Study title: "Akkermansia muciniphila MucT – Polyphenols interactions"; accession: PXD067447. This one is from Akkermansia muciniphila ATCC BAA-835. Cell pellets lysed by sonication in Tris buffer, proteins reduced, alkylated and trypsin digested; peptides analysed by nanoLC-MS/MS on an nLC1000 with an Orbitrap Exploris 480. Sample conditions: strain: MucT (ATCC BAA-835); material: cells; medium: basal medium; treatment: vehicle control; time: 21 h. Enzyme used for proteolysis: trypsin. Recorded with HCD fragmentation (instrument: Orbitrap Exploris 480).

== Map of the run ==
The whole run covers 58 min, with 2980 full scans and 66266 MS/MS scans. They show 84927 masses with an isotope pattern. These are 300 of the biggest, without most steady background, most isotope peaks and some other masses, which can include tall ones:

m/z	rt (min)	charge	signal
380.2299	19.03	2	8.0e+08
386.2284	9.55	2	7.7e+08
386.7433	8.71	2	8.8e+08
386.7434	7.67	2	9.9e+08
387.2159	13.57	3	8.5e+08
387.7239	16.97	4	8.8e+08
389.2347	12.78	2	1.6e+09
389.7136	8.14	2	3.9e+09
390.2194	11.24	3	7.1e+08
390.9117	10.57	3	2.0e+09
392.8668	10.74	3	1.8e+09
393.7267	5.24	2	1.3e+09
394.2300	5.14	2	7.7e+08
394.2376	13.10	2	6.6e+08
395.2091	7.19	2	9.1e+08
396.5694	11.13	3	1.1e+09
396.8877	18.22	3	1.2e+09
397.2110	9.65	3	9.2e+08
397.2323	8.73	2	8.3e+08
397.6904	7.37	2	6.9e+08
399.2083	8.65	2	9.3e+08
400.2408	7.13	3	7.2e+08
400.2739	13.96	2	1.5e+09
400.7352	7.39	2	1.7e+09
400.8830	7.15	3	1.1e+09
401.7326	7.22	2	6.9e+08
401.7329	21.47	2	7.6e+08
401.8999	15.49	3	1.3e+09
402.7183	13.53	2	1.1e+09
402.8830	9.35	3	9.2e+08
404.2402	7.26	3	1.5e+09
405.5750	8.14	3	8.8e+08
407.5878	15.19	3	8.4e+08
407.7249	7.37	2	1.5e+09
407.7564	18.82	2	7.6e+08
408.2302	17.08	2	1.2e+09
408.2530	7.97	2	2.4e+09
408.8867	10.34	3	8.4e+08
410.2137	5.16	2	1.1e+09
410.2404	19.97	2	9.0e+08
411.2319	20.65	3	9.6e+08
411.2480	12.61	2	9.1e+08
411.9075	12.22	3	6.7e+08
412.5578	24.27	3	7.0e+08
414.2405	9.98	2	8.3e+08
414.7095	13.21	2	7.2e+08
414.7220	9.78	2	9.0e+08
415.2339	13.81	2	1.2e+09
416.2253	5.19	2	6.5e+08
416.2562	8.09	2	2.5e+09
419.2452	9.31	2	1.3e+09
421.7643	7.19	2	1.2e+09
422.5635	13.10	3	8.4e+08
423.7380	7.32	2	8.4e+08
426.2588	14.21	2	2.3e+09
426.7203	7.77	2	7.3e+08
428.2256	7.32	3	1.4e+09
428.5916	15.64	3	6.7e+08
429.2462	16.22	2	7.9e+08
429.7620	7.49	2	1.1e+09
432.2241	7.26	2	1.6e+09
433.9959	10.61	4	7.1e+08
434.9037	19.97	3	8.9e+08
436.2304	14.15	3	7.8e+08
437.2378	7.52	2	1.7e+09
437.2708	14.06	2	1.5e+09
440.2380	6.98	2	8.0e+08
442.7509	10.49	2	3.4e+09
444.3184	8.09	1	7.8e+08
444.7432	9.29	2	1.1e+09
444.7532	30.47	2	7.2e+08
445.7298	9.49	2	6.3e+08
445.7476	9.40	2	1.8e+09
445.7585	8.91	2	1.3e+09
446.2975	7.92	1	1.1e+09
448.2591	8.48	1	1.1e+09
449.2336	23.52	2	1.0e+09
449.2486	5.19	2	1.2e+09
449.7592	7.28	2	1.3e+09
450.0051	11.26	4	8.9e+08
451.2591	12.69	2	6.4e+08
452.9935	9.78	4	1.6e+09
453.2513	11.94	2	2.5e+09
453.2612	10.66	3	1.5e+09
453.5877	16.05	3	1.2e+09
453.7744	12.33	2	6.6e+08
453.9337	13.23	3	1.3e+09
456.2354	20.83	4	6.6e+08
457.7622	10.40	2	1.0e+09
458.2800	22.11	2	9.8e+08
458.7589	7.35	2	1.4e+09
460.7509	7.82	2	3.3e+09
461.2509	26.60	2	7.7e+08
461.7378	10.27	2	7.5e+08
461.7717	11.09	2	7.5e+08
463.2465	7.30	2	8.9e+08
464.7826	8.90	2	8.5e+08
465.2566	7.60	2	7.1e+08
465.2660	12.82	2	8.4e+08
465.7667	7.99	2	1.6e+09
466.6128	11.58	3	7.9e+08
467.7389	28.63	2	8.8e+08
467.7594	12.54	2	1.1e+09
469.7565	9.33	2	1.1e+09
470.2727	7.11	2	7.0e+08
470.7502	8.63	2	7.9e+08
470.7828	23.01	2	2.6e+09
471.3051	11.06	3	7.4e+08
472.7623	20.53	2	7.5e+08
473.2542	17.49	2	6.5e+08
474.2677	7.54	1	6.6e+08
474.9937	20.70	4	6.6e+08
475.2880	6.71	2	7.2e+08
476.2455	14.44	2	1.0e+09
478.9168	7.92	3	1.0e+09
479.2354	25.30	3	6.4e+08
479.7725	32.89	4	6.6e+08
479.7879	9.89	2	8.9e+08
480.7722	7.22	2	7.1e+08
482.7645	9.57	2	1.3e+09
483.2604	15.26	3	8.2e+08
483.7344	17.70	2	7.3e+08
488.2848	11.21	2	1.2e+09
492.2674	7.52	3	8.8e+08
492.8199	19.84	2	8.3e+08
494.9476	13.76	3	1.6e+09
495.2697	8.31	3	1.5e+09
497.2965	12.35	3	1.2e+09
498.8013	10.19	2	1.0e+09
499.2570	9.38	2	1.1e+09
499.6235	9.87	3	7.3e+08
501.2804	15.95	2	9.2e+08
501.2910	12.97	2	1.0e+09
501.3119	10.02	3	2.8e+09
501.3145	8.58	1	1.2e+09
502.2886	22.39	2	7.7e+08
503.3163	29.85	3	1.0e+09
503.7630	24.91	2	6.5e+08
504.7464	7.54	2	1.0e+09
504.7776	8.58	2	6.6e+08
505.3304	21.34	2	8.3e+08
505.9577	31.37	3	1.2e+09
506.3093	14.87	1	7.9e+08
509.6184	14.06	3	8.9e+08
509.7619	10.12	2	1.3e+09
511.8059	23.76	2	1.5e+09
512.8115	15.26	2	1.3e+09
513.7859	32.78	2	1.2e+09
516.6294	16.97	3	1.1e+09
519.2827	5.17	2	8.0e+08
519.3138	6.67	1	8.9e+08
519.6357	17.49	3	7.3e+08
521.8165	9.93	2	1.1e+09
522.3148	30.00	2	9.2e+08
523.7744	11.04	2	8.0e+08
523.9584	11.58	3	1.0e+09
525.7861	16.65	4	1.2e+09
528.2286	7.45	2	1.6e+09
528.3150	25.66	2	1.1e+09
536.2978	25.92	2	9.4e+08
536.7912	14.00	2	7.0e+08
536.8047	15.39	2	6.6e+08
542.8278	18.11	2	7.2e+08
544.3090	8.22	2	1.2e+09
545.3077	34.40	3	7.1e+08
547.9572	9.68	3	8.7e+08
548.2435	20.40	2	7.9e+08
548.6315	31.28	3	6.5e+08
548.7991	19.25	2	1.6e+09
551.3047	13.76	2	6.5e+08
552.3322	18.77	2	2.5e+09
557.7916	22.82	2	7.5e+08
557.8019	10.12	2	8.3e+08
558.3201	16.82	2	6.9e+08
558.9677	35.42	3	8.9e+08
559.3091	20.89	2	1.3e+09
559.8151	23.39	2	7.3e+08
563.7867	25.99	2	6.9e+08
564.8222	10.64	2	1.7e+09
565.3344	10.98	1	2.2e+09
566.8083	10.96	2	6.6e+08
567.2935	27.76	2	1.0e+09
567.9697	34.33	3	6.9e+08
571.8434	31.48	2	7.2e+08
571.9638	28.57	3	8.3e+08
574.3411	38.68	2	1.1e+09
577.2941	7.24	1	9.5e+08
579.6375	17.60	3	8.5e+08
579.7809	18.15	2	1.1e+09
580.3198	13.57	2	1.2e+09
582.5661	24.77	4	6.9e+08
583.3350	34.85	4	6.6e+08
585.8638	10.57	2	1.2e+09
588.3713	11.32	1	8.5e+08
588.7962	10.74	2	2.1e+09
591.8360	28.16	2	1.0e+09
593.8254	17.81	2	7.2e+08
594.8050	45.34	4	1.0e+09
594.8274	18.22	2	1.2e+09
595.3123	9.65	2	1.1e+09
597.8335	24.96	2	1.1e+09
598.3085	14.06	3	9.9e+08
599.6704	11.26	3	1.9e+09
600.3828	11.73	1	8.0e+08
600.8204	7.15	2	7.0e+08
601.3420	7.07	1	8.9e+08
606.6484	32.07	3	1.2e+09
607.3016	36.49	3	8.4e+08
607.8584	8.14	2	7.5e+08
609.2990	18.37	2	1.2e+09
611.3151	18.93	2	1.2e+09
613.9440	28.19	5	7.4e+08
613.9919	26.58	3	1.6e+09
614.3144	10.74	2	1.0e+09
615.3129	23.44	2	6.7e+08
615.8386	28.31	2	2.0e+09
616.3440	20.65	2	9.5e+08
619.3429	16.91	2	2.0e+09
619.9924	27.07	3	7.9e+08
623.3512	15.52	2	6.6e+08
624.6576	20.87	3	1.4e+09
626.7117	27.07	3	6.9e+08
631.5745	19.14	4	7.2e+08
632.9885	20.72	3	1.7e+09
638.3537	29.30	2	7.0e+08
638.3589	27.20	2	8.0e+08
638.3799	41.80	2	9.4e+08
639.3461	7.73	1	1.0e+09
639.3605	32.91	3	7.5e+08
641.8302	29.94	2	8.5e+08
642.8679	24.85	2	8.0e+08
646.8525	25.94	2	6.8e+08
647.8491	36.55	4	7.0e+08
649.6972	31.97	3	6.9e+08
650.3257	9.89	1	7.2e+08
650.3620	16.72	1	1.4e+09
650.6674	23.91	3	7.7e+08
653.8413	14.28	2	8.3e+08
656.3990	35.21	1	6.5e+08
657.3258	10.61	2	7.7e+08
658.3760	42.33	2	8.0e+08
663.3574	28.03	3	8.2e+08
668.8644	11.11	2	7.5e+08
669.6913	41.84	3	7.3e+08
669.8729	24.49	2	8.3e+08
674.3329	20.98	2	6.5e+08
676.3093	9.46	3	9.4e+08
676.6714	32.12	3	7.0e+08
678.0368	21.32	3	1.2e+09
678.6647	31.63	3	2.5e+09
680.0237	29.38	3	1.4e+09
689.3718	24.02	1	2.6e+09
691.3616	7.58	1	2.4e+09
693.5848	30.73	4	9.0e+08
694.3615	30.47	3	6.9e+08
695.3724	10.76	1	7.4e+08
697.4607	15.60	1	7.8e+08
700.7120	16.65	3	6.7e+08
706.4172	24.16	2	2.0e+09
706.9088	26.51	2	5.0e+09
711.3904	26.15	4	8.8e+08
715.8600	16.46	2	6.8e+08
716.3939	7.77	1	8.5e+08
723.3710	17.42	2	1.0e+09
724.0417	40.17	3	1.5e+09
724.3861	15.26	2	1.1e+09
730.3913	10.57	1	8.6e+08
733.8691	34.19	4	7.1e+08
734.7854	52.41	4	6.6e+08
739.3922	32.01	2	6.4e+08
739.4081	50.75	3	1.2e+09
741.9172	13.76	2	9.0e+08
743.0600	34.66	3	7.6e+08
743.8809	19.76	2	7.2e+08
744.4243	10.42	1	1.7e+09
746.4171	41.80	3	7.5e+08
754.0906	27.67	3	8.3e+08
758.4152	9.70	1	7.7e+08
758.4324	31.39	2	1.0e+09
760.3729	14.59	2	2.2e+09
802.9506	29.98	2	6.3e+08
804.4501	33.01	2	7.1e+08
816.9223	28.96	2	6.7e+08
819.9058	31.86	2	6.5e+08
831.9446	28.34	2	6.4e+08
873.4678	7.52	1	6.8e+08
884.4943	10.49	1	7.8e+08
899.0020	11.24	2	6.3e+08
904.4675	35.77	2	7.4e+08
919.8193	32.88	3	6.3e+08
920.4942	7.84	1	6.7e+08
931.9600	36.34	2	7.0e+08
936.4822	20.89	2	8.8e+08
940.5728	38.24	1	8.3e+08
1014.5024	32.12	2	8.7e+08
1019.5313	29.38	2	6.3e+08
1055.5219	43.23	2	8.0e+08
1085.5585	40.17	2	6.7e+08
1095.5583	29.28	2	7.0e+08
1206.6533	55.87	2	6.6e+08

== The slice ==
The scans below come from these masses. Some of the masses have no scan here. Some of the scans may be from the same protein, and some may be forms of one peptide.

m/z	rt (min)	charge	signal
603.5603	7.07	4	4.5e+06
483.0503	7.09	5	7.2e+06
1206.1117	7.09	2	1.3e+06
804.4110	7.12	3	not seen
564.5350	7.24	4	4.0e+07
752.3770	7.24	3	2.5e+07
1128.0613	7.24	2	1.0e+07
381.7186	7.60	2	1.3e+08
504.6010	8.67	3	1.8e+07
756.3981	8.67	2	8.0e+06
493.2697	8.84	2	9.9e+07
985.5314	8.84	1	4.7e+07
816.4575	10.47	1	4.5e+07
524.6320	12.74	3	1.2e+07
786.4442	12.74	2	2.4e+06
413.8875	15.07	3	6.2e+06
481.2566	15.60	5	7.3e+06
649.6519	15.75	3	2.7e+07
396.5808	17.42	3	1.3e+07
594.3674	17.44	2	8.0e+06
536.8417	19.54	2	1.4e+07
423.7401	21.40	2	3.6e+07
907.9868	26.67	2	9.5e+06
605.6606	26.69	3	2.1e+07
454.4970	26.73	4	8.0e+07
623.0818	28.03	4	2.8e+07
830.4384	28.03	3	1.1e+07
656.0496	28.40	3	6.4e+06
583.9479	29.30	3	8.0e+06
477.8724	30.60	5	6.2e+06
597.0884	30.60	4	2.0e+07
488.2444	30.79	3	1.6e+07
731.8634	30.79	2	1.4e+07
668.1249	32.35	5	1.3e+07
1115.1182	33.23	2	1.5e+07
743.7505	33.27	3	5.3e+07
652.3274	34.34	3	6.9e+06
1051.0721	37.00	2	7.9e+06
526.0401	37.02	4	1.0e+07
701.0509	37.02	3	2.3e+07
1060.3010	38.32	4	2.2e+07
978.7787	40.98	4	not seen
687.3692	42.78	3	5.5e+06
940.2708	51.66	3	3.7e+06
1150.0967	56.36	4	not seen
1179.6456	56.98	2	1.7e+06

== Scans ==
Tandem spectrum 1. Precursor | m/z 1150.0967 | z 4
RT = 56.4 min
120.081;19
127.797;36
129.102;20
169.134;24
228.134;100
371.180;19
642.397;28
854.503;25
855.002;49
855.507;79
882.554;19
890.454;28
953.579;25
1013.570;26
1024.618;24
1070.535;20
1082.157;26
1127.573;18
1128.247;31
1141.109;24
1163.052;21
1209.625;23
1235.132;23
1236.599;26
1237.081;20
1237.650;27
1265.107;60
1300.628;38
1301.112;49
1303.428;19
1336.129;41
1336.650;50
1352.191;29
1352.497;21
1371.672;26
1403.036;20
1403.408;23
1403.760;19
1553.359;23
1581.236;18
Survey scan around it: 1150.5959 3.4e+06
Fragment assignments: none
Plausible peptides: unknown

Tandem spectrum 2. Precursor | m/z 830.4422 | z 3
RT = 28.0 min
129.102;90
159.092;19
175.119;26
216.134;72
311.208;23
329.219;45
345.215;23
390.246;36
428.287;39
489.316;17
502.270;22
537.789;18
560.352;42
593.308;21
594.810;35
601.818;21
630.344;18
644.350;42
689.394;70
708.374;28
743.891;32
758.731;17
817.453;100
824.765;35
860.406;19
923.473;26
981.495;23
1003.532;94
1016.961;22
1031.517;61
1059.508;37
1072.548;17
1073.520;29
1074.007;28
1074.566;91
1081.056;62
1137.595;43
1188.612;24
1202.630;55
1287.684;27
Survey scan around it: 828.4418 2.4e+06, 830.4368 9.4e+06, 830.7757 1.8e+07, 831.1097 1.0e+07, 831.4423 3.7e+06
Fragment assignments:
- y1, 175.119
- y3, 390.246
- y4, 489.316
- y5, 560.352
- y6, 689.394
- y7, 817.453
- y8, 1003.532
- y8(2+), 502.270
- y9, 1074.566
- y9(2+), 537.789
- y10, 1202.630
- y10(2+), 601.818
- y16(2+), 923.473
- y18(2+), 1031.517
- y19(2+), 1081.056
- y20(2+), 1137.595
- y20(3+), 758.731
- b2, 216.134
- b3, 329.219
- b4, 428.287
- b11, 1188.612
- b11(2+), 594.810
- b12, 1287.684
- b13(2+), 708.374
- b14(2+), 743.891
- y10-NH3(2+), 593.308
- b3-H2O, 311.208
- precursor-NH3(3+), 824.765
- imm(W), 159.092
Plausible peptides: {"SKIVTDKSEEAVQAWQEAVSKR": "99%"}

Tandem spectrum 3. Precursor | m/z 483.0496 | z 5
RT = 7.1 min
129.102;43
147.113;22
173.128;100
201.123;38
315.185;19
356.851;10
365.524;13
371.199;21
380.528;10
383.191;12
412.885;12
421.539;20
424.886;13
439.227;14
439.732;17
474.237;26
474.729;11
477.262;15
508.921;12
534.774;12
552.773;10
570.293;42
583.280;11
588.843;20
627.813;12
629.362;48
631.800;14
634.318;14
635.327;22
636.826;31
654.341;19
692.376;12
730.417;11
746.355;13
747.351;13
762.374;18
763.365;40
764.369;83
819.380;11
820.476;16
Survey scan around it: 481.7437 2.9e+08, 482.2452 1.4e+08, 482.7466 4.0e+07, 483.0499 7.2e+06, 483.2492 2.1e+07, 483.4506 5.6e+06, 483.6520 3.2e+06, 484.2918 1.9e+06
Fragment assignments:
- y1, 147.113
- y5, 629.362
- y5(2+), 315.185
- y6, 730.417
- y10(2+), 552.773
- y12(2+), 636.826
- y12(3+), 424.886
- y18(3+), 634.318
- b8(2+), 477.262
- b9(2+), 534.774
- b9(3+), 356.851
- b10(2+), 570.293
- b10(3+), 380.528
- b11(3+), 412.885
- b12(2+), 654.341
- b14(2+), 762.374
- y1-H2O, 129.102
- y12-H2O(2+), 627.813
Plausible peptides: {"RKPEEKGQDAPATDSATPEKQK": "90%"}

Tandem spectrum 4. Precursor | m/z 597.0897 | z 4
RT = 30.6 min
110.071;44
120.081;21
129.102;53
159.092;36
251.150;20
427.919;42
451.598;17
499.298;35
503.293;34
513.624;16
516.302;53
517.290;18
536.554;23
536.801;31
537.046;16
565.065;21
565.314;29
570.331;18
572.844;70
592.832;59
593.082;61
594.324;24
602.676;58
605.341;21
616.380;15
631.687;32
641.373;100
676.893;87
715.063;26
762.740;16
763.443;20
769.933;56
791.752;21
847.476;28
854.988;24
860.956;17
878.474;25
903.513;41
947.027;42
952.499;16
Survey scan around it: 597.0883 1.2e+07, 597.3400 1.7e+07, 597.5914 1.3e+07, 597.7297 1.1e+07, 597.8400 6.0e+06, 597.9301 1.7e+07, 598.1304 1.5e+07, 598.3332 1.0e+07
Fragment assignments:
- y9(2+), 516.302
- y10(2+), 572.844
- y11(2+), 641.373
- y11(3+), 427.919
- y12(2+), 676.893
- y12(3+), 451.598
- y13(2+), 769.933
- y13(3+), 513.624
- y16(2+), 903.513
- y16(3+), 602.676
- y17(2+), 947.027
- y17(3+), 631.687
- y19(3+), 715.063
- y19(4+), 536.554
- y20(4+), 565.065
- b8, 847.476
- b15(2+), 854.988
- b15(3+), 570.331
- precursor-NH3(4+), 592.832
- int(HL), 251.150
- imm(H), 110.071
- imm(W), 159.092
- y19(4+) 13C, 536.801
- y20(4+) 13C, 565.314
- precursor-NH3(4+) 13C, 593.082
Plausible peptides: {"KNHLSPGLWAHLIQLSGTTRR": "90%"}

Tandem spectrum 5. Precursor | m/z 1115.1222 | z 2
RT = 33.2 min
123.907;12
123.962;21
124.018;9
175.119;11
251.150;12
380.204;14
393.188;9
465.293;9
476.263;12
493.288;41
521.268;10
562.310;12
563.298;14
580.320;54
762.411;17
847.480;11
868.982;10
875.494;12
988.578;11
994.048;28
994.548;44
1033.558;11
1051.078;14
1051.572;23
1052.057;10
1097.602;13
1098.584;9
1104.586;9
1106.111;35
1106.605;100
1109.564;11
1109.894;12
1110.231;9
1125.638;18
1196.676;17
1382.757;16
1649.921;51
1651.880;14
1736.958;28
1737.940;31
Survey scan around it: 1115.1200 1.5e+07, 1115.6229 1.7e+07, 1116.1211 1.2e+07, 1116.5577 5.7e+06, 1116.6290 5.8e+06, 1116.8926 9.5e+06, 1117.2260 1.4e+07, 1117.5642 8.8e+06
Fragment assignments:
- y1, 175.119
- y5, 521.268
- y7, 762.411
- y8, 875.494
- y9, 988.578
- y10, 1125.638
- y11, 1196.676
- y12, 1382.757
- y15, 1649.921
- y16, 1736.958
- y16(2+), 868.982
- y18(2+), 994.048
- y19(2+), 1051.078
- b3, 380.204
- b4, 493.288
- b5, 580.320
- b8, 847.480
- b9, 1033.558
- b10, 1104.586
- b4-NH3, 476.263
- b5-H2O, 562.310
- b5-NH3, 563.298
- a4, 465.293
- precursor-H2O(2+), 1106.111
- precursor-NH3(2+), 1106.605
- int(HL), 251.150
- y18(2+) 13C, 994.548
- y19(2+) 13C, 1051.572
Plausible peptides: {"KNHLSPGLWAHLIQLSGTTR": "99%"}

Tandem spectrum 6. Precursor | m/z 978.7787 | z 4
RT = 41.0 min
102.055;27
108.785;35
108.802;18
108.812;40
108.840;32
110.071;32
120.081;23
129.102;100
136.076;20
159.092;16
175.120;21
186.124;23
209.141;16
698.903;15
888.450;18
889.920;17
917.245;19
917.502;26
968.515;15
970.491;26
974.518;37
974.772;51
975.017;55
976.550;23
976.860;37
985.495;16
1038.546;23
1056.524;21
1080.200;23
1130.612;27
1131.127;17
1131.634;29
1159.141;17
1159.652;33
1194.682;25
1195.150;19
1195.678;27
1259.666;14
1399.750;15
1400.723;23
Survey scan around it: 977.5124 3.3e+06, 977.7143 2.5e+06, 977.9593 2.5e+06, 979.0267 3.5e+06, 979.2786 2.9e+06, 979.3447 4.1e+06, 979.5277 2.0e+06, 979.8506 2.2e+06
Fragment assignments: none
Plausible peptides: none found

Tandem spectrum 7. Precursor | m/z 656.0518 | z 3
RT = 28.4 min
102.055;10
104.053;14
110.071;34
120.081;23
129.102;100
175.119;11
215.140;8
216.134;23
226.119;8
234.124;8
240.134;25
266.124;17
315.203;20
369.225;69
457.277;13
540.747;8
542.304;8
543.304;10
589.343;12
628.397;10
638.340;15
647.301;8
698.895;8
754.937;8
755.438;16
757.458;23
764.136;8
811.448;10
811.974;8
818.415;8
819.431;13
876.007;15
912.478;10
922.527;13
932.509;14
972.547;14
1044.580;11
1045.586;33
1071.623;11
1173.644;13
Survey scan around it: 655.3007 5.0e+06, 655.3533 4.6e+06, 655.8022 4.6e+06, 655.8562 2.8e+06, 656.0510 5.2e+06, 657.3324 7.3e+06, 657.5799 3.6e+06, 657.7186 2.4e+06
Fragment assignments:
- y1, 175.119
- y3, 369.225
- y8, 912.478
- y13(2+), 698.895
- y14(2+), 755.438
- y15(2+), 811.974
- b4, 457.277
Plausible peptides: {"TNKIIGVLSKTDLVDPPR": "90%"}

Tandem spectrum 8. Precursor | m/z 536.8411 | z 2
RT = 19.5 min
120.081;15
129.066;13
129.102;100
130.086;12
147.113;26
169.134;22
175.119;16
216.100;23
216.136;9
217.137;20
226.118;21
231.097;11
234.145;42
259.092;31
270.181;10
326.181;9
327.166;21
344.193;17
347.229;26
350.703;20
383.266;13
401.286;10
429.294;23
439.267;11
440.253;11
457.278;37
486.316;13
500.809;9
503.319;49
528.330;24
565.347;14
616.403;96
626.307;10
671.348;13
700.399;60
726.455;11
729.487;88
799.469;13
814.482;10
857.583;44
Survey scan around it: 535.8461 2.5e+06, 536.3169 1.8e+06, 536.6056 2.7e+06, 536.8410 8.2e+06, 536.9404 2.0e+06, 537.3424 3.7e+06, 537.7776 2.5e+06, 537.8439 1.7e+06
Fragment assignments:
- y1, 147.113
- y2, 234.145
- y3, 347.229
- y5, 503.319
- y6, 616.403
- y7, 729.487
- y8, 857.583
- y8(2+), 429.294
- y9(2+), 486.316
- b2, 216.100
- b3, 344.193
- b4, 457.278
- b7, 726.455
- y1-H2O, 129.102
- y1-NH3, 130.086
- y2-H2O, 216.136
- b3-H2O, 326.181
- b3-NH3, 327.166
- b4-H2O, 439.267
- b4-NH3, 440.253
- precursor-NH3(2+), 528.330
- int(IGV), 270.181
- int(IIGV), 383.266
Plausible peptides: {"TNKIIGVLSK": "99%"}

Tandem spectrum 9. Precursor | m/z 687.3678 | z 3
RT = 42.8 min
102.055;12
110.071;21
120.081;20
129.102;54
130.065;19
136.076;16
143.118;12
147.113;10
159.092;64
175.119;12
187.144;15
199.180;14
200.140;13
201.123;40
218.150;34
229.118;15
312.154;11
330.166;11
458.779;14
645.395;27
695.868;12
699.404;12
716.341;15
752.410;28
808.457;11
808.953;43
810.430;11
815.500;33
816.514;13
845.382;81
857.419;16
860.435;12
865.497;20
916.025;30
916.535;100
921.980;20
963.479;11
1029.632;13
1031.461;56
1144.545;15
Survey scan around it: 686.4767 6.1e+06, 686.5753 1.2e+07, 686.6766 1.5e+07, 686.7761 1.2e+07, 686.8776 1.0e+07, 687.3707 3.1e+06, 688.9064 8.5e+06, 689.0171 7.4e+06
Fragment assignments:
- y1, 147.113
- y2, 218.150
- y6, 645.395
- y8, 815.500
- y9(2+), 458.779
- y10, 1029.632
- b6, 716.341
- b7, 845.382
- b8, 1031.461
- b9, 1144.545
- b16(2+), 921.980
- y1-H2O, 129.102
- y2-H2O, 200.140
- y2-NH3, 201.123
- int(ID), 229.118
- imm(E), 102.055
- imm(W), 159.092
Plausible peptides: {"ADREMLEWLTGIAKIDAK": "90%"}

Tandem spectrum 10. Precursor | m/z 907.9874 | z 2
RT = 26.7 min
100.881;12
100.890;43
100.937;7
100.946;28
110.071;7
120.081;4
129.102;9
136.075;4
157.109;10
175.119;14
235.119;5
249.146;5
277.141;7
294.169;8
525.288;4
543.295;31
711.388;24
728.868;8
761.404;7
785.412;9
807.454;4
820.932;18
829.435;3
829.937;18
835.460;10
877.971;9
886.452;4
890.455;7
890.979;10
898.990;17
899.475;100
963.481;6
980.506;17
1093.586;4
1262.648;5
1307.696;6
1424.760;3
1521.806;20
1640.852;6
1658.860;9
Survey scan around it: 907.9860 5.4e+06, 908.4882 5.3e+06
Fragment assignments:
- y1, 175.119
- y9, 980.506
- y10, 1093.586
- y13, 1424.760
- y14, 1521.806
- y14(2+), 761.404
- y15, 1658.860
- y15(2+), 829.937
- b2, 294.169
- b7, 835.460
- b11, 1262.648
- b13(2+), 728.868
- b14(2+), 785.412
- b15, 1640.852
- b15(2+), 820.932
- y1-H2O, 157.109
- y9-NH3, 963.481
- b2-NH3, 277.141
- precursor-H2O(2+), 898.990
- precursor-NH3(2+), 899.475
- int(HP), 235.119
- imm(H), 110.071
Plausible peptides: {"RHPSMLIPNLCHGLAR": "99%"}

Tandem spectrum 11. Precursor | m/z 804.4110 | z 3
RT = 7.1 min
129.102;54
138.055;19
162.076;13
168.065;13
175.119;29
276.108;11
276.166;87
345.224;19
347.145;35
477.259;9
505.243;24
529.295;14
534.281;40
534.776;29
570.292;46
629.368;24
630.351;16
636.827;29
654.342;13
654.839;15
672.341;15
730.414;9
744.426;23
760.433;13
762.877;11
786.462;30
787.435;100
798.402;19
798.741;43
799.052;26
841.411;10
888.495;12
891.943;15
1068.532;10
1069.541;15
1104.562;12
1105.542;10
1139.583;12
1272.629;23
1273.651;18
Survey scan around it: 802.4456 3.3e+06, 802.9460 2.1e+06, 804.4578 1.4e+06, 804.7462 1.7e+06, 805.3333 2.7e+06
The same neutral mass as scan 3, in a different charge state and at about the same time. Recurring here: that scan's b8(2+), b9(2+), b10(2+), b12(2+), y5, y6 and y12(2+).
Fragment assignments:
- y5, 629.368
- y6, 730.414
- y8, 888.495
- y10, 1104.562
- y12, 1272.629
- y12(2+), 636.827
- y13(2+), 672.341
- b8(2+), 477.259
- b9, 1068.532
- b9(2+), 534.776
- b10, 1139.583
- b10(2+), 570.292
- b12(2+), 654.342
- b16(2+), 841.411
- b17(2+), 891.943
- y1-H2O, 129.102
- precursor-H2O(3+), 798.402
- precursor-NH3(3+), 798.741
- b12(2+) 13C, 654.839
Plausible peptides: {"RKPEEKGQDAPATDSATPEKQK": "90%"}

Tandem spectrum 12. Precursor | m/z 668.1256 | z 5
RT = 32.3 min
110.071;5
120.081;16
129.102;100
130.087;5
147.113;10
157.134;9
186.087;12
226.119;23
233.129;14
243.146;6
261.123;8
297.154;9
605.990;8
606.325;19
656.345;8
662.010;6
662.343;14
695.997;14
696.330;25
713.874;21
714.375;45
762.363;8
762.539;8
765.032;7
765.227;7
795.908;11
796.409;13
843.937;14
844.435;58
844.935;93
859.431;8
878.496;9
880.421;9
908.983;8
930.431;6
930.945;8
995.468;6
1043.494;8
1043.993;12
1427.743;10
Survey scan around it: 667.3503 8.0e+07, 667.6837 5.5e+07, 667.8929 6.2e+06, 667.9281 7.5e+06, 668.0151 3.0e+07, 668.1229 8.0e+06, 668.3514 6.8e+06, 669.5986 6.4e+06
Fragment assignments: none
Plausible peptides: none found

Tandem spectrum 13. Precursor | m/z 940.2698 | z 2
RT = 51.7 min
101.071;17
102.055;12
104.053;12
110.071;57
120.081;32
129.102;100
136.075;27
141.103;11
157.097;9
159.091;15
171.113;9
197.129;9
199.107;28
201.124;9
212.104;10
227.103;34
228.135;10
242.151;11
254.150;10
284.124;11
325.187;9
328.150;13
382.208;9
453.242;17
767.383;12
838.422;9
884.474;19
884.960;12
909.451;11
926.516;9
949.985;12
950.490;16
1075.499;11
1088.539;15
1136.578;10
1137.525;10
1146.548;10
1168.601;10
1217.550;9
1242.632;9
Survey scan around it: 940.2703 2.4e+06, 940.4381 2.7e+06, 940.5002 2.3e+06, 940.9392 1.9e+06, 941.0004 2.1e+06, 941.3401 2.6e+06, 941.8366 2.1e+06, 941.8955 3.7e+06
Fragment assignments: none
Plausible peptides: not identified

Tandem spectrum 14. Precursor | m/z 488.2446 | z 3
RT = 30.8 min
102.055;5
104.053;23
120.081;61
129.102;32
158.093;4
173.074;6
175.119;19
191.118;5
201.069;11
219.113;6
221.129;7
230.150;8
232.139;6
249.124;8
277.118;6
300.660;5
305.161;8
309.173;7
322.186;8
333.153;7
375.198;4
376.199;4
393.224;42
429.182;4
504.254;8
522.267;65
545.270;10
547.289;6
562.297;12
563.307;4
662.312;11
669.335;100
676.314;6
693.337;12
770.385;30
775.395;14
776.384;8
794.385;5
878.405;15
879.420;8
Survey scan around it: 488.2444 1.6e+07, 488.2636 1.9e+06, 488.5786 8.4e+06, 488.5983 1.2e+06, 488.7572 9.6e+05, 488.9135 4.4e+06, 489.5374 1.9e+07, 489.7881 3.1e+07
Fragment assignments:
- y1, 175.119
- y2, 322.186
- y3, 393.224
- y4, 522.267
- y5, 669.335
- y6, 770.385
- b2, 230.150
- b5, 562.297
- b6, 693.337
- b7, 794.385
- y1-NH3, 158.093
- y2-NH3, 305.161
- y3-NH3, 376.199
- y4-H2O, 504.254
- b5-NH3, 545.270
- b6-NH3, 676.314
- int(FA-CO), 191.118
- int(FA), 219.113
- int(TF-CO), 221.129
- int(TF), 249.124
- int(FE), 277.118
- int(FAN), 333.153
- imm(E), 102.055
- imm(M), 104.053
- imm(F), 120.081
Plausible peptides: {"TKFANMTFEAFR": "98%"}

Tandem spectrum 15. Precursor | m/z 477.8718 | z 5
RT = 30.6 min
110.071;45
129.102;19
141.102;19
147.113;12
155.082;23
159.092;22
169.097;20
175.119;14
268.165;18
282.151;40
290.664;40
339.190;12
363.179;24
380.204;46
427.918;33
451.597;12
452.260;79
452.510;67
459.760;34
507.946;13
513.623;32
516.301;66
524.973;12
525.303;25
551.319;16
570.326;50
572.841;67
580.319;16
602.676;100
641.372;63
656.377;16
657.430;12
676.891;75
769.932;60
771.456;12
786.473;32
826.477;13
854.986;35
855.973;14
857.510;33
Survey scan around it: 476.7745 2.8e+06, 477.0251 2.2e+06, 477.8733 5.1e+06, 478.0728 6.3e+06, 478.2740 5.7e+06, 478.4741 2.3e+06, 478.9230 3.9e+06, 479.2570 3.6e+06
Same neutral mass as scan 4, in a different charge state and at about the same time. The peaks in common include scan 4's y10(2+), y11(2+), y11(3+), y12(2+), y12(3+), y13(2+), y13(3+) and y16(3+).
Fragment assignments:
- y1, 175.119
- y8(2+), 459.760
- y9(2+), 516.301
- y10(2+), 572.841
- y11(2+), 641.372
- y11(3+), 427.918
- y12(2+), 676.891
- y12(3+), 451.597
- y13(2+), 769.932
- y13(3+), 513.623
- y14(2+), 826.477
- y14(3+), 551.319
- y16(3+), 602.676
- b3, 380.204
- b5, 580.319
- b5(2+), 290.664
- b6(2+), 339.190
- b15(2+), 854.986
- b15(3+), 570.326
- b3-NH3, 363.179
- b5-NH3(2+), 282.151
- int(PG), 155.082
- int(PGL), 268.165
- imm(H), 110.071
- imm(W), 159.092
Plausible peptides: {"KNHLSPGLWAHLIQLSGTTRR": "99%"}

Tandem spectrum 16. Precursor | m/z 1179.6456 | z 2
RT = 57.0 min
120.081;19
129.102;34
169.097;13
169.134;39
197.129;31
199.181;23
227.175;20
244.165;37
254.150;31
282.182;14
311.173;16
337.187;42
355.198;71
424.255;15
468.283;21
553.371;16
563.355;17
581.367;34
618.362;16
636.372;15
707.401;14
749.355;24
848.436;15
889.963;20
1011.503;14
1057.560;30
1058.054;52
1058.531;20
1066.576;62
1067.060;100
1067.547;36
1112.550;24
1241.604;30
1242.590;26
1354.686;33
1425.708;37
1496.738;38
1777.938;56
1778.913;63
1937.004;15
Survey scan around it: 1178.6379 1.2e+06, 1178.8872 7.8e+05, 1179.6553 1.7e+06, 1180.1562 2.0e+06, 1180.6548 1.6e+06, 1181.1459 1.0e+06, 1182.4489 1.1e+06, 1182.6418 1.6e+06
Fragment assignments:
- y2, 244.165
- y7, 749.355
- y8, 848.436
- y9, 1011.503
- y10, 1112.550
- y11, 1241.604
- y12, 1354.686
- y13, 1425.708
- y14, 1496.738
- y17, 1777.938
- y21(2+), 1066.576
- b2, 227.175
- b6, 581.367
- y1-H2O, 129.102
- y21-H2O(2+), 1057.560
- y21-NH3(2+), 1058.054
- b6-H2O, 563.355
- a2, 199.181
- a6, 553.371
- int(PA), 169.097
- int(PV-CO), 169.134
- int(PV), 197.129
- int(PVG), 254.150
- int(PAL), 282.182
- int(PVGT), 355.198
- int(PALAA), 424.255
Plausible peptides: {"ILPVGTPALAALETYVSMACLPK": "99%"}

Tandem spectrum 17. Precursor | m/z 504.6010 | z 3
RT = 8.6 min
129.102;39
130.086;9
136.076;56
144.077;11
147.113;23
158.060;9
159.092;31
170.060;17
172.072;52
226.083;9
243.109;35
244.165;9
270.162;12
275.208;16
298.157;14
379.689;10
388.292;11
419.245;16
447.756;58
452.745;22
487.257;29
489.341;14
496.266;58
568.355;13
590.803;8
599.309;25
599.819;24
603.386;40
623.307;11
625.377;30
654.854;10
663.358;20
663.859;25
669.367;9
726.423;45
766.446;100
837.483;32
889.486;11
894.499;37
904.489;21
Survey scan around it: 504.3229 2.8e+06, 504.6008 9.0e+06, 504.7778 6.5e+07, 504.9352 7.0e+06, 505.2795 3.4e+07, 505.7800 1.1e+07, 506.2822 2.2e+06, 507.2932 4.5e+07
Fragment assignments:
- y1, 147.113
- y2, 244.165
- y5, 568.355
- y6, 625.377
- y7, 726.423
- y8, 889.486
- y11(2+), 599.309
- y12(2+), 663.358
- b5, 623.307
- y1-H2O, 129.102
- y1-NH3, 130.086
- b2-NH3, 298.157
- imm(Y), 136.076
- imm(W), 159.092
- y12(2+) 13C, 663.859
Plausible peptides: {"WKGNHYTGPARPK": "99%"}
Apparently also in the isolation window: NGAYNTLKK, 2+, precursor 504.78. Ions: b2 172.072, b3 243.109, y2 275.208, y3 388.292, y4 489.341, y6 766.446, y7 837.483, y8 894.499

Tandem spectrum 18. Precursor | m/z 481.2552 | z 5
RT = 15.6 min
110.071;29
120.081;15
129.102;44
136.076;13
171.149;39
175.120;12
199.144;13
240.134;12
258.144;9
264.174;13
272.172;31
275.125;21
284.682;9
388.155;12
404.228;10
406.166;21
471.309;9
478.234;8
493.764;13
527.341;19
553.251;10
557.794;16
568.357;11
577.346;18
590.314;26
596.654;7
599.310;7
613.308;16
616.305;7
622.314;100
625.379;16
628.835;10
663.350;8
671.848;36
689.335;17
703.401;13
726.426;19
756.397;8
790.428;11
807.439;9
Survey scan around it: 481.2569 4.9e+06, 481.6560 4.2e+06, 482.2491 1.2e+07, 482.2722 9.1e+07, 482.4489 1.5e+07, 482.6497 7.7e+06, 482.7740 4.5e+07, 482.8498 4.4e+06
Compared with scan 17, the neutral mass is about 890.46 Da heavier. The peaks in common include scan 17's y5, y6, y7, y11(2+) and y12(2+).
Fragment assignments:
- y4, 471.309
- y5, 568.357
- y5(2+), 284.682
- y6, 625.379
- y7, 726.426
- y11(2+), 599.310
- y12(2+), 663.350
- y13(2+), 756.397
- b2, 275.125
- b3, 406.166
- b5, 616.305
- y1-H2O, 129.102
- b3-H2O, 388.155
- imm(H), 110.071
- imm(F), 120.081
- imm(Y), 136.076
Plausible peptides: {"HHMPIFKWKGNHYTGPARPK": "99%"}

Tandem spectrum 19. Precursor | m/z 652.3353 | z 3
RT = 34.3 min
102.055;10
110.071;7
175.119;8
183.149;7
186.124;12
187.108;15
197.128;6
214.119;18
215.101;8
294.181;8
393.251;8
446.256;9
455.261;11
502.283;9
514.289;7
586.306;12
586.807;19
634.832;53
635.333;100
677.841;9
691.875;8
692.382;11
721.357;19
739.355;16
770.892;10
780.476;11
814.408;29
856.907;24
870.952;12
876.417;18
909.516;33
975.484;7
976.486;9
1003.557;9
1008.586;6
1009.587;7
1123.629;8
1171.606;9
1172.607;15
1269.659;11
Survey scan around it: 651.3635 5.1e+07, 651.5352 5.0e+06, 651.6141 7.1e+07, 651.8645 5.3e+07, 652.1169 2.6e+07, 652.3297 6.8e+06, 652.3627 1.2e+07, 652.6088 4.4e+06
Fragment assignments:
- y1, 175.119
- y11(2+), 677.841
- y12(2+), 721.357
- y13(2+), 770.892
- y14(2+), 814.408
- y15(2+), 870.952
- b2, 215.101
- b5, 514.289
- a2, 187.108
Plausible peptides: {"DVISVSPDDTFLTAYRR": "90%"}
Apparently also in the isolation window: QLRPLTAEVNVLPPVVHGSAMFAR, 4+, precursor 651.36. Ions: y7 739.355, b7 780.476, y8 876.417, b8 909.516, y9 975.484, b9 1008.586, y11 1171.606

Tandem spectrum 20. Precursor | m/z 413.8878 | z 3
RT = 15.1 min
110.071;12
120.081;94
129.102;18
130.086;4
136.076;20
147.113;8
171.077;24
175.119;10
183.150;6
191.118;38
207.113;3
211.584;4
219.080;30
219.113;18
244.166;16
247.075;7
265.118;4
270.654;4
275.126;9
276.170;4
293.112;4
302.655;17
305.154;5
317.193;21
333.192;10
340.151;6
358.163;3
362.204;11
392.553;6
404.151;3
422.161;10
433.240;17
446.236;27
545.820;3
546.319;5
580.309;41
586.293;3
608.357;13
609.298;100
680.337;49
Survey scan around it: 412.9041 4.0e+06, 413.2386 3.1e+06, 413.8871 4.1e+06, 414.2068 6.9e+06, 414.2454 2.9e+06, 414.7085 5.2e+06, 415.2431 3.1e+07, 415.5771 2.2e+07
Fragment assignments:
- y1, 147.113
- y2, 333.192
- y4, 608.357
- b2, 275.126
- b3, 422.161
- b3(2+), 211.584
- y1-H2O, 129.102
- y1-NH3, 130.086
- b3-CH4SO, 358.163
- b3-H2O, 404.151
- precursor-CH4SO(3+), 392.553
- imm(H), 110.071
- imm(F), 120.081
Plausible peptides: {"HHM[Oxidation]PIFKWK": "99%"}
Apparently also in the isolation window: FAYEAAR, 2+, precursor 414.21. Ions: y1 175.119, b2 219.113, y3 317.193, y4 446.236, y5 609.298, y6 680.337

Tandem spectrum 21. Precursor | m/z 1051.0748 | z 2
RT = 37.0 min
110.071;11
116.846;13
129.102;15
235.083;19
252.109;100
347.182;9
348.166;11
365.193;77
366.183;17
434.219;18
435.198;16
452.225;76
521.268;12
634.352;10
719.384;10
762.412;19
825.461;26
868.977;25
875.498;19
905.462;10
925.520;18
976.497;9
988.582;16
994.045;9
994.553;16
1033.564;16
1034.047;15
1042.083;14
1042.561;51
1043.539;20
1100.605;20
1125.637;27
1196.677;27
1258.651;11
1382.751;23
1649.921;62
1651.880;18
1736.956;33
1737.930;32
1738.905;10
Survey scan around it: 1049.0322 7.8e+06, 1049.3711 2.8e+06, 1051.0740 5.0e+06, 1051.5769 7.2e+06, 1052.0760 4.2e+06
Against scan 5, the neutral mass is about 128.09 Da lighter. The peaks in common include scan 5's y9, y10, y11, y12, y15, y16, y16(2+) and y18(2+). Moved by the same mass: that scan's b3 to 252.109 (b2 here), b4 to 365.193 (b3 here), b5 to 452.225 (b4 here), b8 to 719.384 (b7 here), b9 to 905.462 (b8 here).
Fragment assignments:
- y5, 521.268
- y6, 634.352
- y7, 762.412
- y8, 875.498
- y9, 988.582
- y10, 1125.637
- y11, 1196.677
- y12, 1382.751
- y15, 1649.921
- y15(2+), 825.461
- y16, 1736.956
- y16(2+), 868.977
- y17(2+), 925.520
- y18(2+), 994.045
- b2, 252.109
- b3, 365.193
- b4, 452.225
- b7, 719.384
- b8, 905.462
- b9, 976.497
- b2-NH3, 235.083
- b3-H2O, 347.182
- b3-NH3, 348.166
- b4-H2O, 434.219
- b4-NH3, 435.198
- precursor-NH3(2+), 1042.561
- imm(H), 110.071
- y18(2+) 13C, 994.553
Plausible peptides: {"NHLSPGLWAHLIQLSGTTR": "99%"}

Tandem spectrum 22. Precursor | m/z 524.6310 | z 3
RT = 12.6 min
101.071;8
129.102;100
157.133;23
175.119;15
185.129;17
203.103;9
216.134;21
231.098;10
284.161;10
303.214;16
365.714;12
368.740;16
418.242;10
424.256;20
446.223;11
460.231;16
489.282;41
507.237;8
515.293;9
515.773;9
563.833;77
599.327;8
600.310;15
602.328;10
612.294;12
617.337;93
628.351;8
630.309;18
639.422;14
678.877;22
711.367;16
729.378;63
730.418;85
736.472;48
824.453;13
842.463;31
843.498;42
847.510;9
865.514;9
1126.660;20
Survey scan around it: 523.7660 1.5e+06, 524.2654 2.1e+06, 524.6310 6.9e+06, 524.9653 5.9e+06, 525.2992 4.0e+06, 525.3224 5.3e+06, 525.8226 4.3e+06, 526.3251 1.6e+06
Fragment assignments:
- y2, 303.214
- y3, 418.242
- y4, 489.282
- y5, 617.337
- y6, 730.418
- y6(2+), 365.714
- y7, 843.498
- y10, 1126.660
- y10(2+), 563.833
- y11(2+), 628.351
- y12(2+), 678.877
- b2, 216.134
- b4, 446.223
- b6, 630.309
- b7, 729.378
- b8, 842.463
- y1-H2O, 129.102
- y5-H2O, 599.327
- y5-NH3, 600.310
- b6-H2O, 612.294
- b7-H2O, 711.367
- b8-H2O, 824.453
- int(TE-CO), 203.103
- int(TE), 231.098
- int(PSV), 284.161
- imm(Q), 101.071
Plausible peptides: {"SKTEPSVIIQADRK": "99%"}

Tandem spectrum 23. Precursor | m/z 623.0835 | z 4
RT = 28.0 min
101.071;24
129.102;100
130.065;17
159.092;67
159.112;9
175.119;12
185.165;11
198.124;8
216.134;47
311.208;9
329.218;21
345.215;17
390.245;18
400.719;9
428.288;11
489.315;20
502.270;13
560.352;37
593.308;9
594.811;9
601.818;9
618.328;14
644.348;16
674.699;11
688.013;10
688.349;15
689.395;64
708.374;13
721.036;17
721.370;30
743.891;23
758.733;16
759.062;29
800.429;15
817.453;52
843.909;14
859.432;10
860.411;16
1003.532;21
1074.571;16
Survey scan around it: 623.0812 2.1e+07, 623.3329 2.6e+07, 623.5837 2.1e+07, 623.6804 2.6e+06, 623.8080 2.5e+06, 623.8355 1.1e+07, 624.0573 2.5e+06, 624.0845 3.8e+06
The same neutral mass as scan 2, at another charge and at about the same time. Recurring here: that scan's y5, y6, y7, y8, y8(2+), y9, y10(2+) and y20(3+).
Fragment assignments:
- y1, 175.119
- y3, 390.245
- y4, 489.315
- y5, 560.352
- y6, 689.395
- y7, 817.453
- y8, 1003.532
- y8(2+), 502.270
- y9, 1074.571
- y10(2+), 601.818
- y15(2+), 859.432
- y18(3+), 688.013
- y19(3+), 721.036
- y20(3+), 758.733
- b2, 216.134
- b3, 329.218
- b4, 428.288
- b11(2+), 594.811
- b12(2+), 644.348
- b13(2+), 708.374
- b14(2+), 743.891
- y7-NH3, 800.429
- y7-NH3(2+), 400.719
- y10-NH3(2+), 593.308
- b2-H2O, 198.124
- b3-H2O, 311.208
- imm(Q), 101.071
- imm(W), 159.092
- y18(3+) 13C, 688.349
- y19(3+) 13C, 721.370
- y20(3+) 13C, 759.062
Plausible peptides: {"SKIVTDKSEEAVQAWQEAVSKR": "99%"}

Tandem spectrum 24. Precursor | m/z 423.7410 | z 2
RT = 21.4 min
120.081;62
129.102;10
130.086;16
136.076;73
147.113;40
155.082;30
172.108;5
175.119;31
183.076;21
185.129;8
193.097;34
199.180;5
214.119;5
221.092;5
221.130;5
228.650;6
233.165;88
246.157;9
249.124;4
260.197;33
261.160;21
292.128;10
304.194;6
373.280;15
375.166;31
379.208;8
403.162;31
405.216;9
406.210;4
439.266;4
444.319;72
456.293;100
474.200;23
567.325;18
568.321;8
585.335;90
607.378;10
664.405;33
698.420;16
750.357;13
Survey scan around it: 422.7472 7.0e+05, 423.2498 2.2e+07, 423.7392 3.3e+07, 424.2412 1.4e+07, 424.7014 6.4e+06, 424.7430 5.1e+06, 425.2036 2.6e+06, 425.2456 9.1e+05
Fragment assignments: none
Plausible peptides: unidentified

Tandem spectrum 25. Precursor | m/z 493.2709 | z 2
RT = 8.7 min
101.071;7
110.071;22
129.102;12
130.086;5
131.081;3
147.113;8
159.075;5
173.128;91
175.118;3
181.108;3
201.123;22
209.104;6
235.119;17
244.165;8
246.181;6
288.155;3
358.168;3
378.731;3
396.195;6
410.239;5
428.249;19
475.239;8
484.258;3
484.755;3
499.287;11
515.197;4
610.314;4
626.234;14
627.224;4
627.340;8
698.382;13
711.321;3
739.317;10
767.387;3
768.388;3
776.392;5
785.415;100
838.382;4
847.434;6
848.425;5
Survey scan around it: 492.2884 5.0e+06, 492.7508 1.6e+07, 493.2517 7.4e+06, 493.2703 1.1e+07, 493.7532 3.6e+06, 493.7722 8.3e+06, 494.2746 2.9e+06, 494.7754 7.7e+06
Fragment assignments:
- y1, 147.113
- y2, 244.165
- y4, 428.249
- y5, 499.287
- y6, 627.340
- y7, 698.382
- y8, 785.415
- b2, 201.123
- b3, 288.155
- y1-H2O, 129.102
- y1-NH3, 130.086
- y4-H2O, 410.239
- y6-NH3, 610.314
- y8-NH3, 768.388
- a2, 173.128
- precursor-H2O(2+), 484.258
- precursor-NH3(2+), 484.755
- int(SA-CO), 131.081
- int(SA), 159.075
- imm(Q), 101.071
Plausible peptides: {"TVSAQAPSPK": "99%"}

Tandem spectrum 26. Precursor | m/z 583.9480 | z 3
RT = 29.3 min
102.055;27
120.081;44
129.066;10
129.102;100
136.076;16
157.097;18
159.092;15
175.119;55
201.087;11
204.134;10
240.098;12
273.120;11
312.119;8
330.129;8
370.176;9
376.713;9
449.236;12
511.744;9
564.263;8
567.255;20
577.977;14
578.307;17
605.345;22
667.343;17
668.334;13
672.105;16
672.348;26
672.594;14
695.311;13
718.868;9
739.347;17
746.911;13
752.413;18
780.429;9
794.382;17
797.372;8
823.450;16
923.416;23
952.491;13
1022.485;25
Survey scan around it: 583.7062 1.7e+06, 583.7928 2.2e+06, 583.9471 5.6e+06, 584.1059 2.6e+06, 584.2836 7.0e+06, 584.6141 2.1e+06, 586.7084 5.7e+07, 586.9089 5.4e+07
Fragment assignments:
- y1, 175.119
- y3, 449.236
- y4, 564.263
- y5, 695.311
- y6, 794.382
- y7, 923.416
- y8, 1022.485
- y8(2+), 511.744
- y11(2+), 668.334
- y13(2+), 797.372
- b2, 157.097
- a2, 129.102
- int(EA), 201.087
- int(EEA-H2O), 312.119
- int(EEA), 330.129
- imm(E), 102.055
Plausible peptides: {"GVEEAEIVEVMDHHR": "99%"}

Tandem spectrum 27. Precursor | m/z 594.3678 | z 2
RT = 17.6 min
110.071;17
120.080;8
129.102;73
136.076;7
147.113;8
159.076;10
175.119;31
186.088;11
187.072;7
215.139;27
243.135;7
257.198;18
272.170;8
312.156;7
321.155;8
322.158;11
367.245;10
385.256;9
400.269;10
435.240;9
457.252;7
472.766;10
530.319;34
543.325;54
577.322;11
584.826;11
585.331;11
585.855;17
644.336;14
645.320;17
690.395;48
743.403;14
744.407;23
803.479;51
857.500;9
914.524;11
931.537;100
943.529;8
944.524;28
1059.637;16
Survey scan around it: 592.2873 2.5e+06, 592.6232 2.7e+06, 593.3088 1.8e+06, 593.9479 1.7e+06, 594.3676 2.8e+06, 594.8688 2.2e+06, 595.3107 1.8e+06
Fragment assignments:
- y1, 175.119
- y5, 543.325
- y5(2+), 272.170
- y6, 690.395
- y7, 803.479
- y8, 931.537
- y9, 1059.637
- y9(2+), 530.319
- b2, 257.198
- b3, 385.256
- b3-H2O, 367.245
- precursor-NH3(2+), 585.855
- imm(F), 120.080
Plausible peptides: {"KKQLFPAISR": "99%"}

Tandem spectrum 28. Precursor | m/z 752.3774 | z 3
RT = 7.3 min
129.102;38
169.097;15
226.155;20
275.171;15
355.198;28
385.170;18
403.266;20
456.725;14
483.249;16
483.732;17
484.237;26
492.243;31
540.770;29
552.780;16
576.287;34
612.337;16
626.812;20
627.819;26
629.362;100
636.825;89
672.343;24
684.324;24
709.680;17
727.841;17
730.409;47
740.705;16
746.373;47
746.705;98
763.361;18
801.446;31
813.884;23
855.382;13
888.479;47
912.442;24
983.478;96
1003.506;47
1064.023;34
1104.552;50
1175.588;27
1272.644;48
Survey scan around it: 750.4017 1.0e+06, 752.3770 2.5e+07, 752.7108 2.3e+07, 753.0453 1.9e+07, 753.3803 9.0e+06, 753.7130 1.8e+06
Relative to scan 11, this peptide measures about 156.10 Da lighter. Shared peaks include scan 11's y5, y6, y8, y10, y12, y12(2+) and y13(2+). Shifted by that mass, divided by the ion's charge: that scan's b9 to 912.442 (b8 here), b9(2+) to 456.725 (b8(2+) here), b10 to 983.478 (b9 here), b10(2+) to 492.243 (b9(2+) here), b12(2+) to 576.287 (b11(2+) here).
Fragment assignments:
- y2, 275.171
- y3, 403.266
- y5, 629.362
- y6, 730.409
- y7, 801.446
- y8, 888.479
- y9, 1003.506
- y10, 1104.552
- y10(2+), 552.780
- y11, 1175.588
- y12, 1272.644
- y12(2+), 636.825
- y13(2+), 672.343
- y20(2+), 1064.023
- y20(3+), 709.680
- b2, 226.155
- b3, 355.198
- b4, 484.237
- b5, 612.337
- b8, 912.442
- b8(2+), 456.725
- b9, 983.478
- b9(2+), 492.243
- b10(2+), 540.770
- b11(2+), 576.287
- b12(2+), 626.812
- b13(2+), 684.324
- b14(2+), 727.841
- b15(2+), 763.361
- b16(2+), 813.884
- y1-H2O, 129.102
- y12-H2O(2+), 627.819
- b3-H2O(2+), 169.097
- b9-NH3(2+), 483.732
- precursor-H2O(3+), 746.373
- precursor-NH3(3+), 746.705
- int(PATD), 385.170
Plausible peptides: {"KPEEKGQDAPATDSATPEKQK": "99%"}

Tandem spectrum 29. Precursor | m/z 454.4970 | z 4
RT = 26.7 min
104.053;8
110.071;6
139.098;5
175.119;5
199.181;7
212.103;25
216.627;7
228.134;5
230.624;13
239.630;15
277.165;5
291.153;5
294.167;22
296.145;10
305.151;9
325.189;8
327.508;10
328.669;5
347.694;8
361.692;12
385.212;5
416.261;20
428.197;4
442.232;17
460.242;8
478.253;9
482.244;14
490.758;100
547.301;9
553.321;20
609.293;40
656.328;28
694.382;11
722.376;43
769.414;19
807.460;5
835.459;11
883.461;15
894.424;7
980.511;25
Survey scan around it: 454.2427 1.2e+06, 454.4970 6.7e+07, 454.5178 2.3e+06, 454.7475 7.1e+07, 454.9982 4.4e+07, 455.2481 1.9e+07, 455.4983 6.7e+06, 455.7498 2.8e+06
Same neutral mass as scan 10, at another charge and at about the same time. Shared peaks include that scan's b2, b7, y1 and y9.
Fragment assignments:
- y1, 175.119
- y4, 416.261
- y5, 553.321
- y5(2+), 277.165
- y6, 656.328
- y6(2+), 328.669
- y7, 769.414
- y7(2+), 385.212
- y8, 883.461
- y8(2+), 442.232
- y9, 980.511
- y9(2+), 490.758
- y9(3+), 327.508
- y10(2+), 547.301
- b2, 294.167
- b4, 478.253
- b4(2+), 239.630
- b5, 609.293
- b5(2+), 305.151
- b6, 722.376
- b6(2+), 361.692
- b7, 835.459
- y9-NH3(2+), 482.244
- b4-H2O, 460.242
- b4-H2O(2+), 230.624
- b5-H2O(2+), 296.145
- a6, 694.382
- a7, 807.460
- int(PN), 212.103
- int(NL), 228.134
- int(IPN), 325.189
- int(PNLC), 428.197
- imm(M), 104.053
- imm(H), 110.071
Plausible peptides: {"RHPSMLIPNLCHGLAR": "99%"}

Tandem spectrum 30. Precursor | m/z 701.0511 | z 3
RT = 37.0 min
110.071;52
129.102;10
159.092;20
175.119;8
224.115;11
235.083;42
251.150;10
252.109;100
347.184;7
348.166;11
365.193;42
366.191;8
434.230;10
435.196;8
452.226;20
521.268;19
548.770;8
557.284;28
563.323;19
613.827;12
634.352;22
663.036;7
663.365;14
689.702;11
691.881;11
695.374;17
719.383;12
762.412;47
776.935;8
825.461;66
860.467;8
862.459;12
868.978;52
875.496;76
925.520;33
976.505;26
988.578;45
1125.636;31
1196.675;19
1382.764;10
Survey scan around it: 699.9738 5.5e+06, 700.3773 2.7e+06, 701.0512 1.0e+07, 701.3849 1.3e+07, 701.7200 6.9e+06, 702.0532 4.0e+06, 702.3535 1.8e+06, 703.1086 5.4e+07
The same neutral mass as scan 21, in a different charge state and at about the same time. Recurring here: scan 21's y8, y9, y10, y11, y12, y15(2+), y16(2+) and y17(2+).
Fragment assignments:
- y1, 175.119
- y5, 521.268
- y6, 634.352
- y7, 762.412
- y8, 875.496
- y9, 988.578
- y10, 1125.636
- y10(2+), 563.323
- y11, 1196.675
- y12, 1382.764
- y12(2+), 691.881
- y14(2+), 776.935
- y15(2+), 825.461
- y16(2+), 868.978
- y17(2+), 925.520
- y18(3+), 663.036
- b2, 252.109
- b3, 365.193
- b4, 452.226
- b7, 719.383
- b9, 976.505
- b10(2+), 557.284
- b11(2+), 613.827
- y16-NH3(2+), 860.467
- b2-NH3, 235.083
- b3-H2O, 347.184
- b3-NH3, 348.166
- b4-NH3, 435.196
- b10-NH3(2+), 548.770
- a2, 224.115
- precursor-NH3(3+), 695.374
- int(HL), 251.150
- imm(H), 110.071
- imm(W), 159.092
- y18(3+) 13C, 663.365
Plausible peptides: {"NHLSPGLWAHLIQLSGTTR": "99%"}

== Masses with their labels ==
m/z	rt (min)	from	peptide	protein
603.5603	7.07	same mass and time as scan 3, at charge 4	RKPEEKGQDAPATDSATPEKQK	Uncharacterized protein (B2UMG6)
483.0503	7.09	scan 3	RKPEEKGQDAPATDSATPEKQK	Uncharacterized protein (B2UMG6)
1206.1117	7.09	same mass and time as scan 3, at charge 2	RKPEEKGQDAPATDSATPEKQK	Uncharacterized protein (B2UMG6)
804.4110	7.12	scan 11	RKPEEKGQDAPATDSATPEKQK	Uncharacterized protein (B2UMG6)
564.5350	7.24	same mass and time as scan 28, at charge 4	KPEEKGQDAPATDSATPEKQK	Uncharacterized protein (B2UMG6)
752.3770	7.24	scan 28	KPEEKGQDAPATDSATPEKQK	Uncharacterized protein (B2UMG6)
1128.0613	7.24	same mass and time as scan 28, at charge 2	KPEEKGQDAPATDSATPEKQK	Uncharacterized protein (B2UMG6)
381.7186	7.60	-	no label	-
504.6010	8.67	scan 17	WKGNHYTGPARPK	Uncharacterized protein (B2UMG6)
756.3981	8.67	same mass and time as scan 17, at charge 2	WKGNHYTGPARPK	Uncharacterized protein (B2UMG6)
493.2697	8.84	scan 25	TVSAQAPSPK	Uncharacterized protein (B2UMG6)
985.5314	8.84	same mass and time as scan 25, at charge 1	TVSAQAPSPK	Uncharacterized protein (B2UMG6)
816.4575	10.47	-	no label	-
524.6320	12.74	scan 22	SKTEPSVIIQADRK	inorganic diphosphatase (B2URG5)
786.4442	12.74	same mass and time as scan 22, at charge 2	SKTEPSVIIQADRK	inorganic diphosphatase (B2URG5)
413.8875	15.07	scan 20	HHM[Oxidation]PIFKWK	Uncharacterized protein (B2UMG6)
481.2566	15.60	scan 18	HHMPIFKWKGNHYTGPARPK	Uncharacterized protein (B2UMG6)
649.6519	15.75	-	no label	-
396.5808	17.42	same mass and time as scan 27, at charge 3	KKQLFPAISR	inorganic diphosphatase (B2URG5)
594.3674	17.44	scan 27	KKQLFPAISR	inorganic diphosphatase (B2URG5)
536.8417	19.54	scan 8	TNKIIGVLSK	inorganic diphosphatase (B2URG5)
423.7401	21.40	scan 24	no label	-
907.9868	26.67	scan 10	RHPSMLIPNLCHGLAR	Uncharacterized protein (B2UMG6)
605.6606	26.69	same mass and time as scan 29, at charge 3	RHPSMLIPNLCHGLAR	Uncharacterized protein (B2UMG6)
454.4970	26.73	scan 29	RHPSMLIPNLCHGLAR	Uncharacterized protein (B2UMG6)
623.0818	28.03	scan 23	SKIVTDKSEEAVQAWQEAVSKR	Uncharacterized protein (B2UMG6)
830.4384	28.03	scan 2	SKIVTDKSEEAVQAWQEAVSKR	Uncharacterized protein (B2UMG6)
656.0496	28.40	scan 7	TNKIIGVLSKTDLVDPPR	inorganic diphosphatase (B2URG5)
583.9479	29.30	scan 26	GVEEAEIVEVMDHHR	inorganic diphosphatase (B2URG5)
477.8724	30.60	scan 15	KNHLSPGLWAHLIQLSGTTRR	Uncharacterized protein (B2UMG6)
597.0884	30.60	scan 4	KNHLSPGLWAHLIQLSGTTRR	Uncharacterized protein (B2UMG6)
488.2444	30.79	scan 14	TKFANMTFEAFR	Uncharacterized protein (B2UMG6)
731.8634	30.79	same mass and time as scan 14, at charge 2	TKFANMTFEAFR	Uncharacterized protein (B2UMG6)
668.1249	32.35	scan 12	no label	-
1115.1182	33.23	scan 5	KNHLSPGLWAHLIQLSGTTR	Uncharacterized protein (B2UMG6)
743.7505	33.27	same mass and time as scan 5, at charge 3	KNHLSPGLWAHLIQLSGTTR	Uncharacterized protein (B2UMG6)
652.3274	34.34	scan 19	DVISVSPDDTFLTAYRR	inorganic diphosphatase (B2URG5)
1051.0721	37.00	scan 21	NHLSPGLWAHLIQLSGTTR	Uncharacterized protein (B2UMG6)
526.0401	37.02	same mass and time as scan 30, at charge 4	NHLSPGLWAHLIQLSGTTR	Uncharacterized protein (B2UMG6)
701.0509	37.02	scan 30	NHLSPGLWAHLIQLSGTTR	Uncharacterized protein (B2UMG6)
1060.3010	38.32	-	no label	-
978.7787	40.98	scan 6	no label	-
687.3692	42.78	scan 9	ADREMLEWLTGIAKIDAK	inorganic diphosphatase (B2URG5)
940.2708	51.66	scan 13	no label	-
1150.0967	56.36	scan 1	no label	-
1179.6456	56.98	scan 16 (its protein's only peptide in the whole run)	ILPVGTPALAALETYVSMACLPK	xerC (rests on one peptide)

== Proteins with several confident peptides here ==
- Scans 2, 3, 4, 5, 10, 11, 14, 15, 17, 18, 20, 21, 23, 25, 28, 29 and 30: 12 peptides of Uncharacterized protein (Amuc_1704, B2UMG6). These scans cover residues 242-275, 323-378, 462-471 and 478-499 of its 547 residues.
- Scans 7, 8, 9, 19, 22, 26 and 27: 7 peptides of inorganic diphosphatase (Amuc_1225, B2URG5). These scans cover residues 83-99, 303-320, 337-351, 414-431, 446-459 and 549-558 of its 563 residues.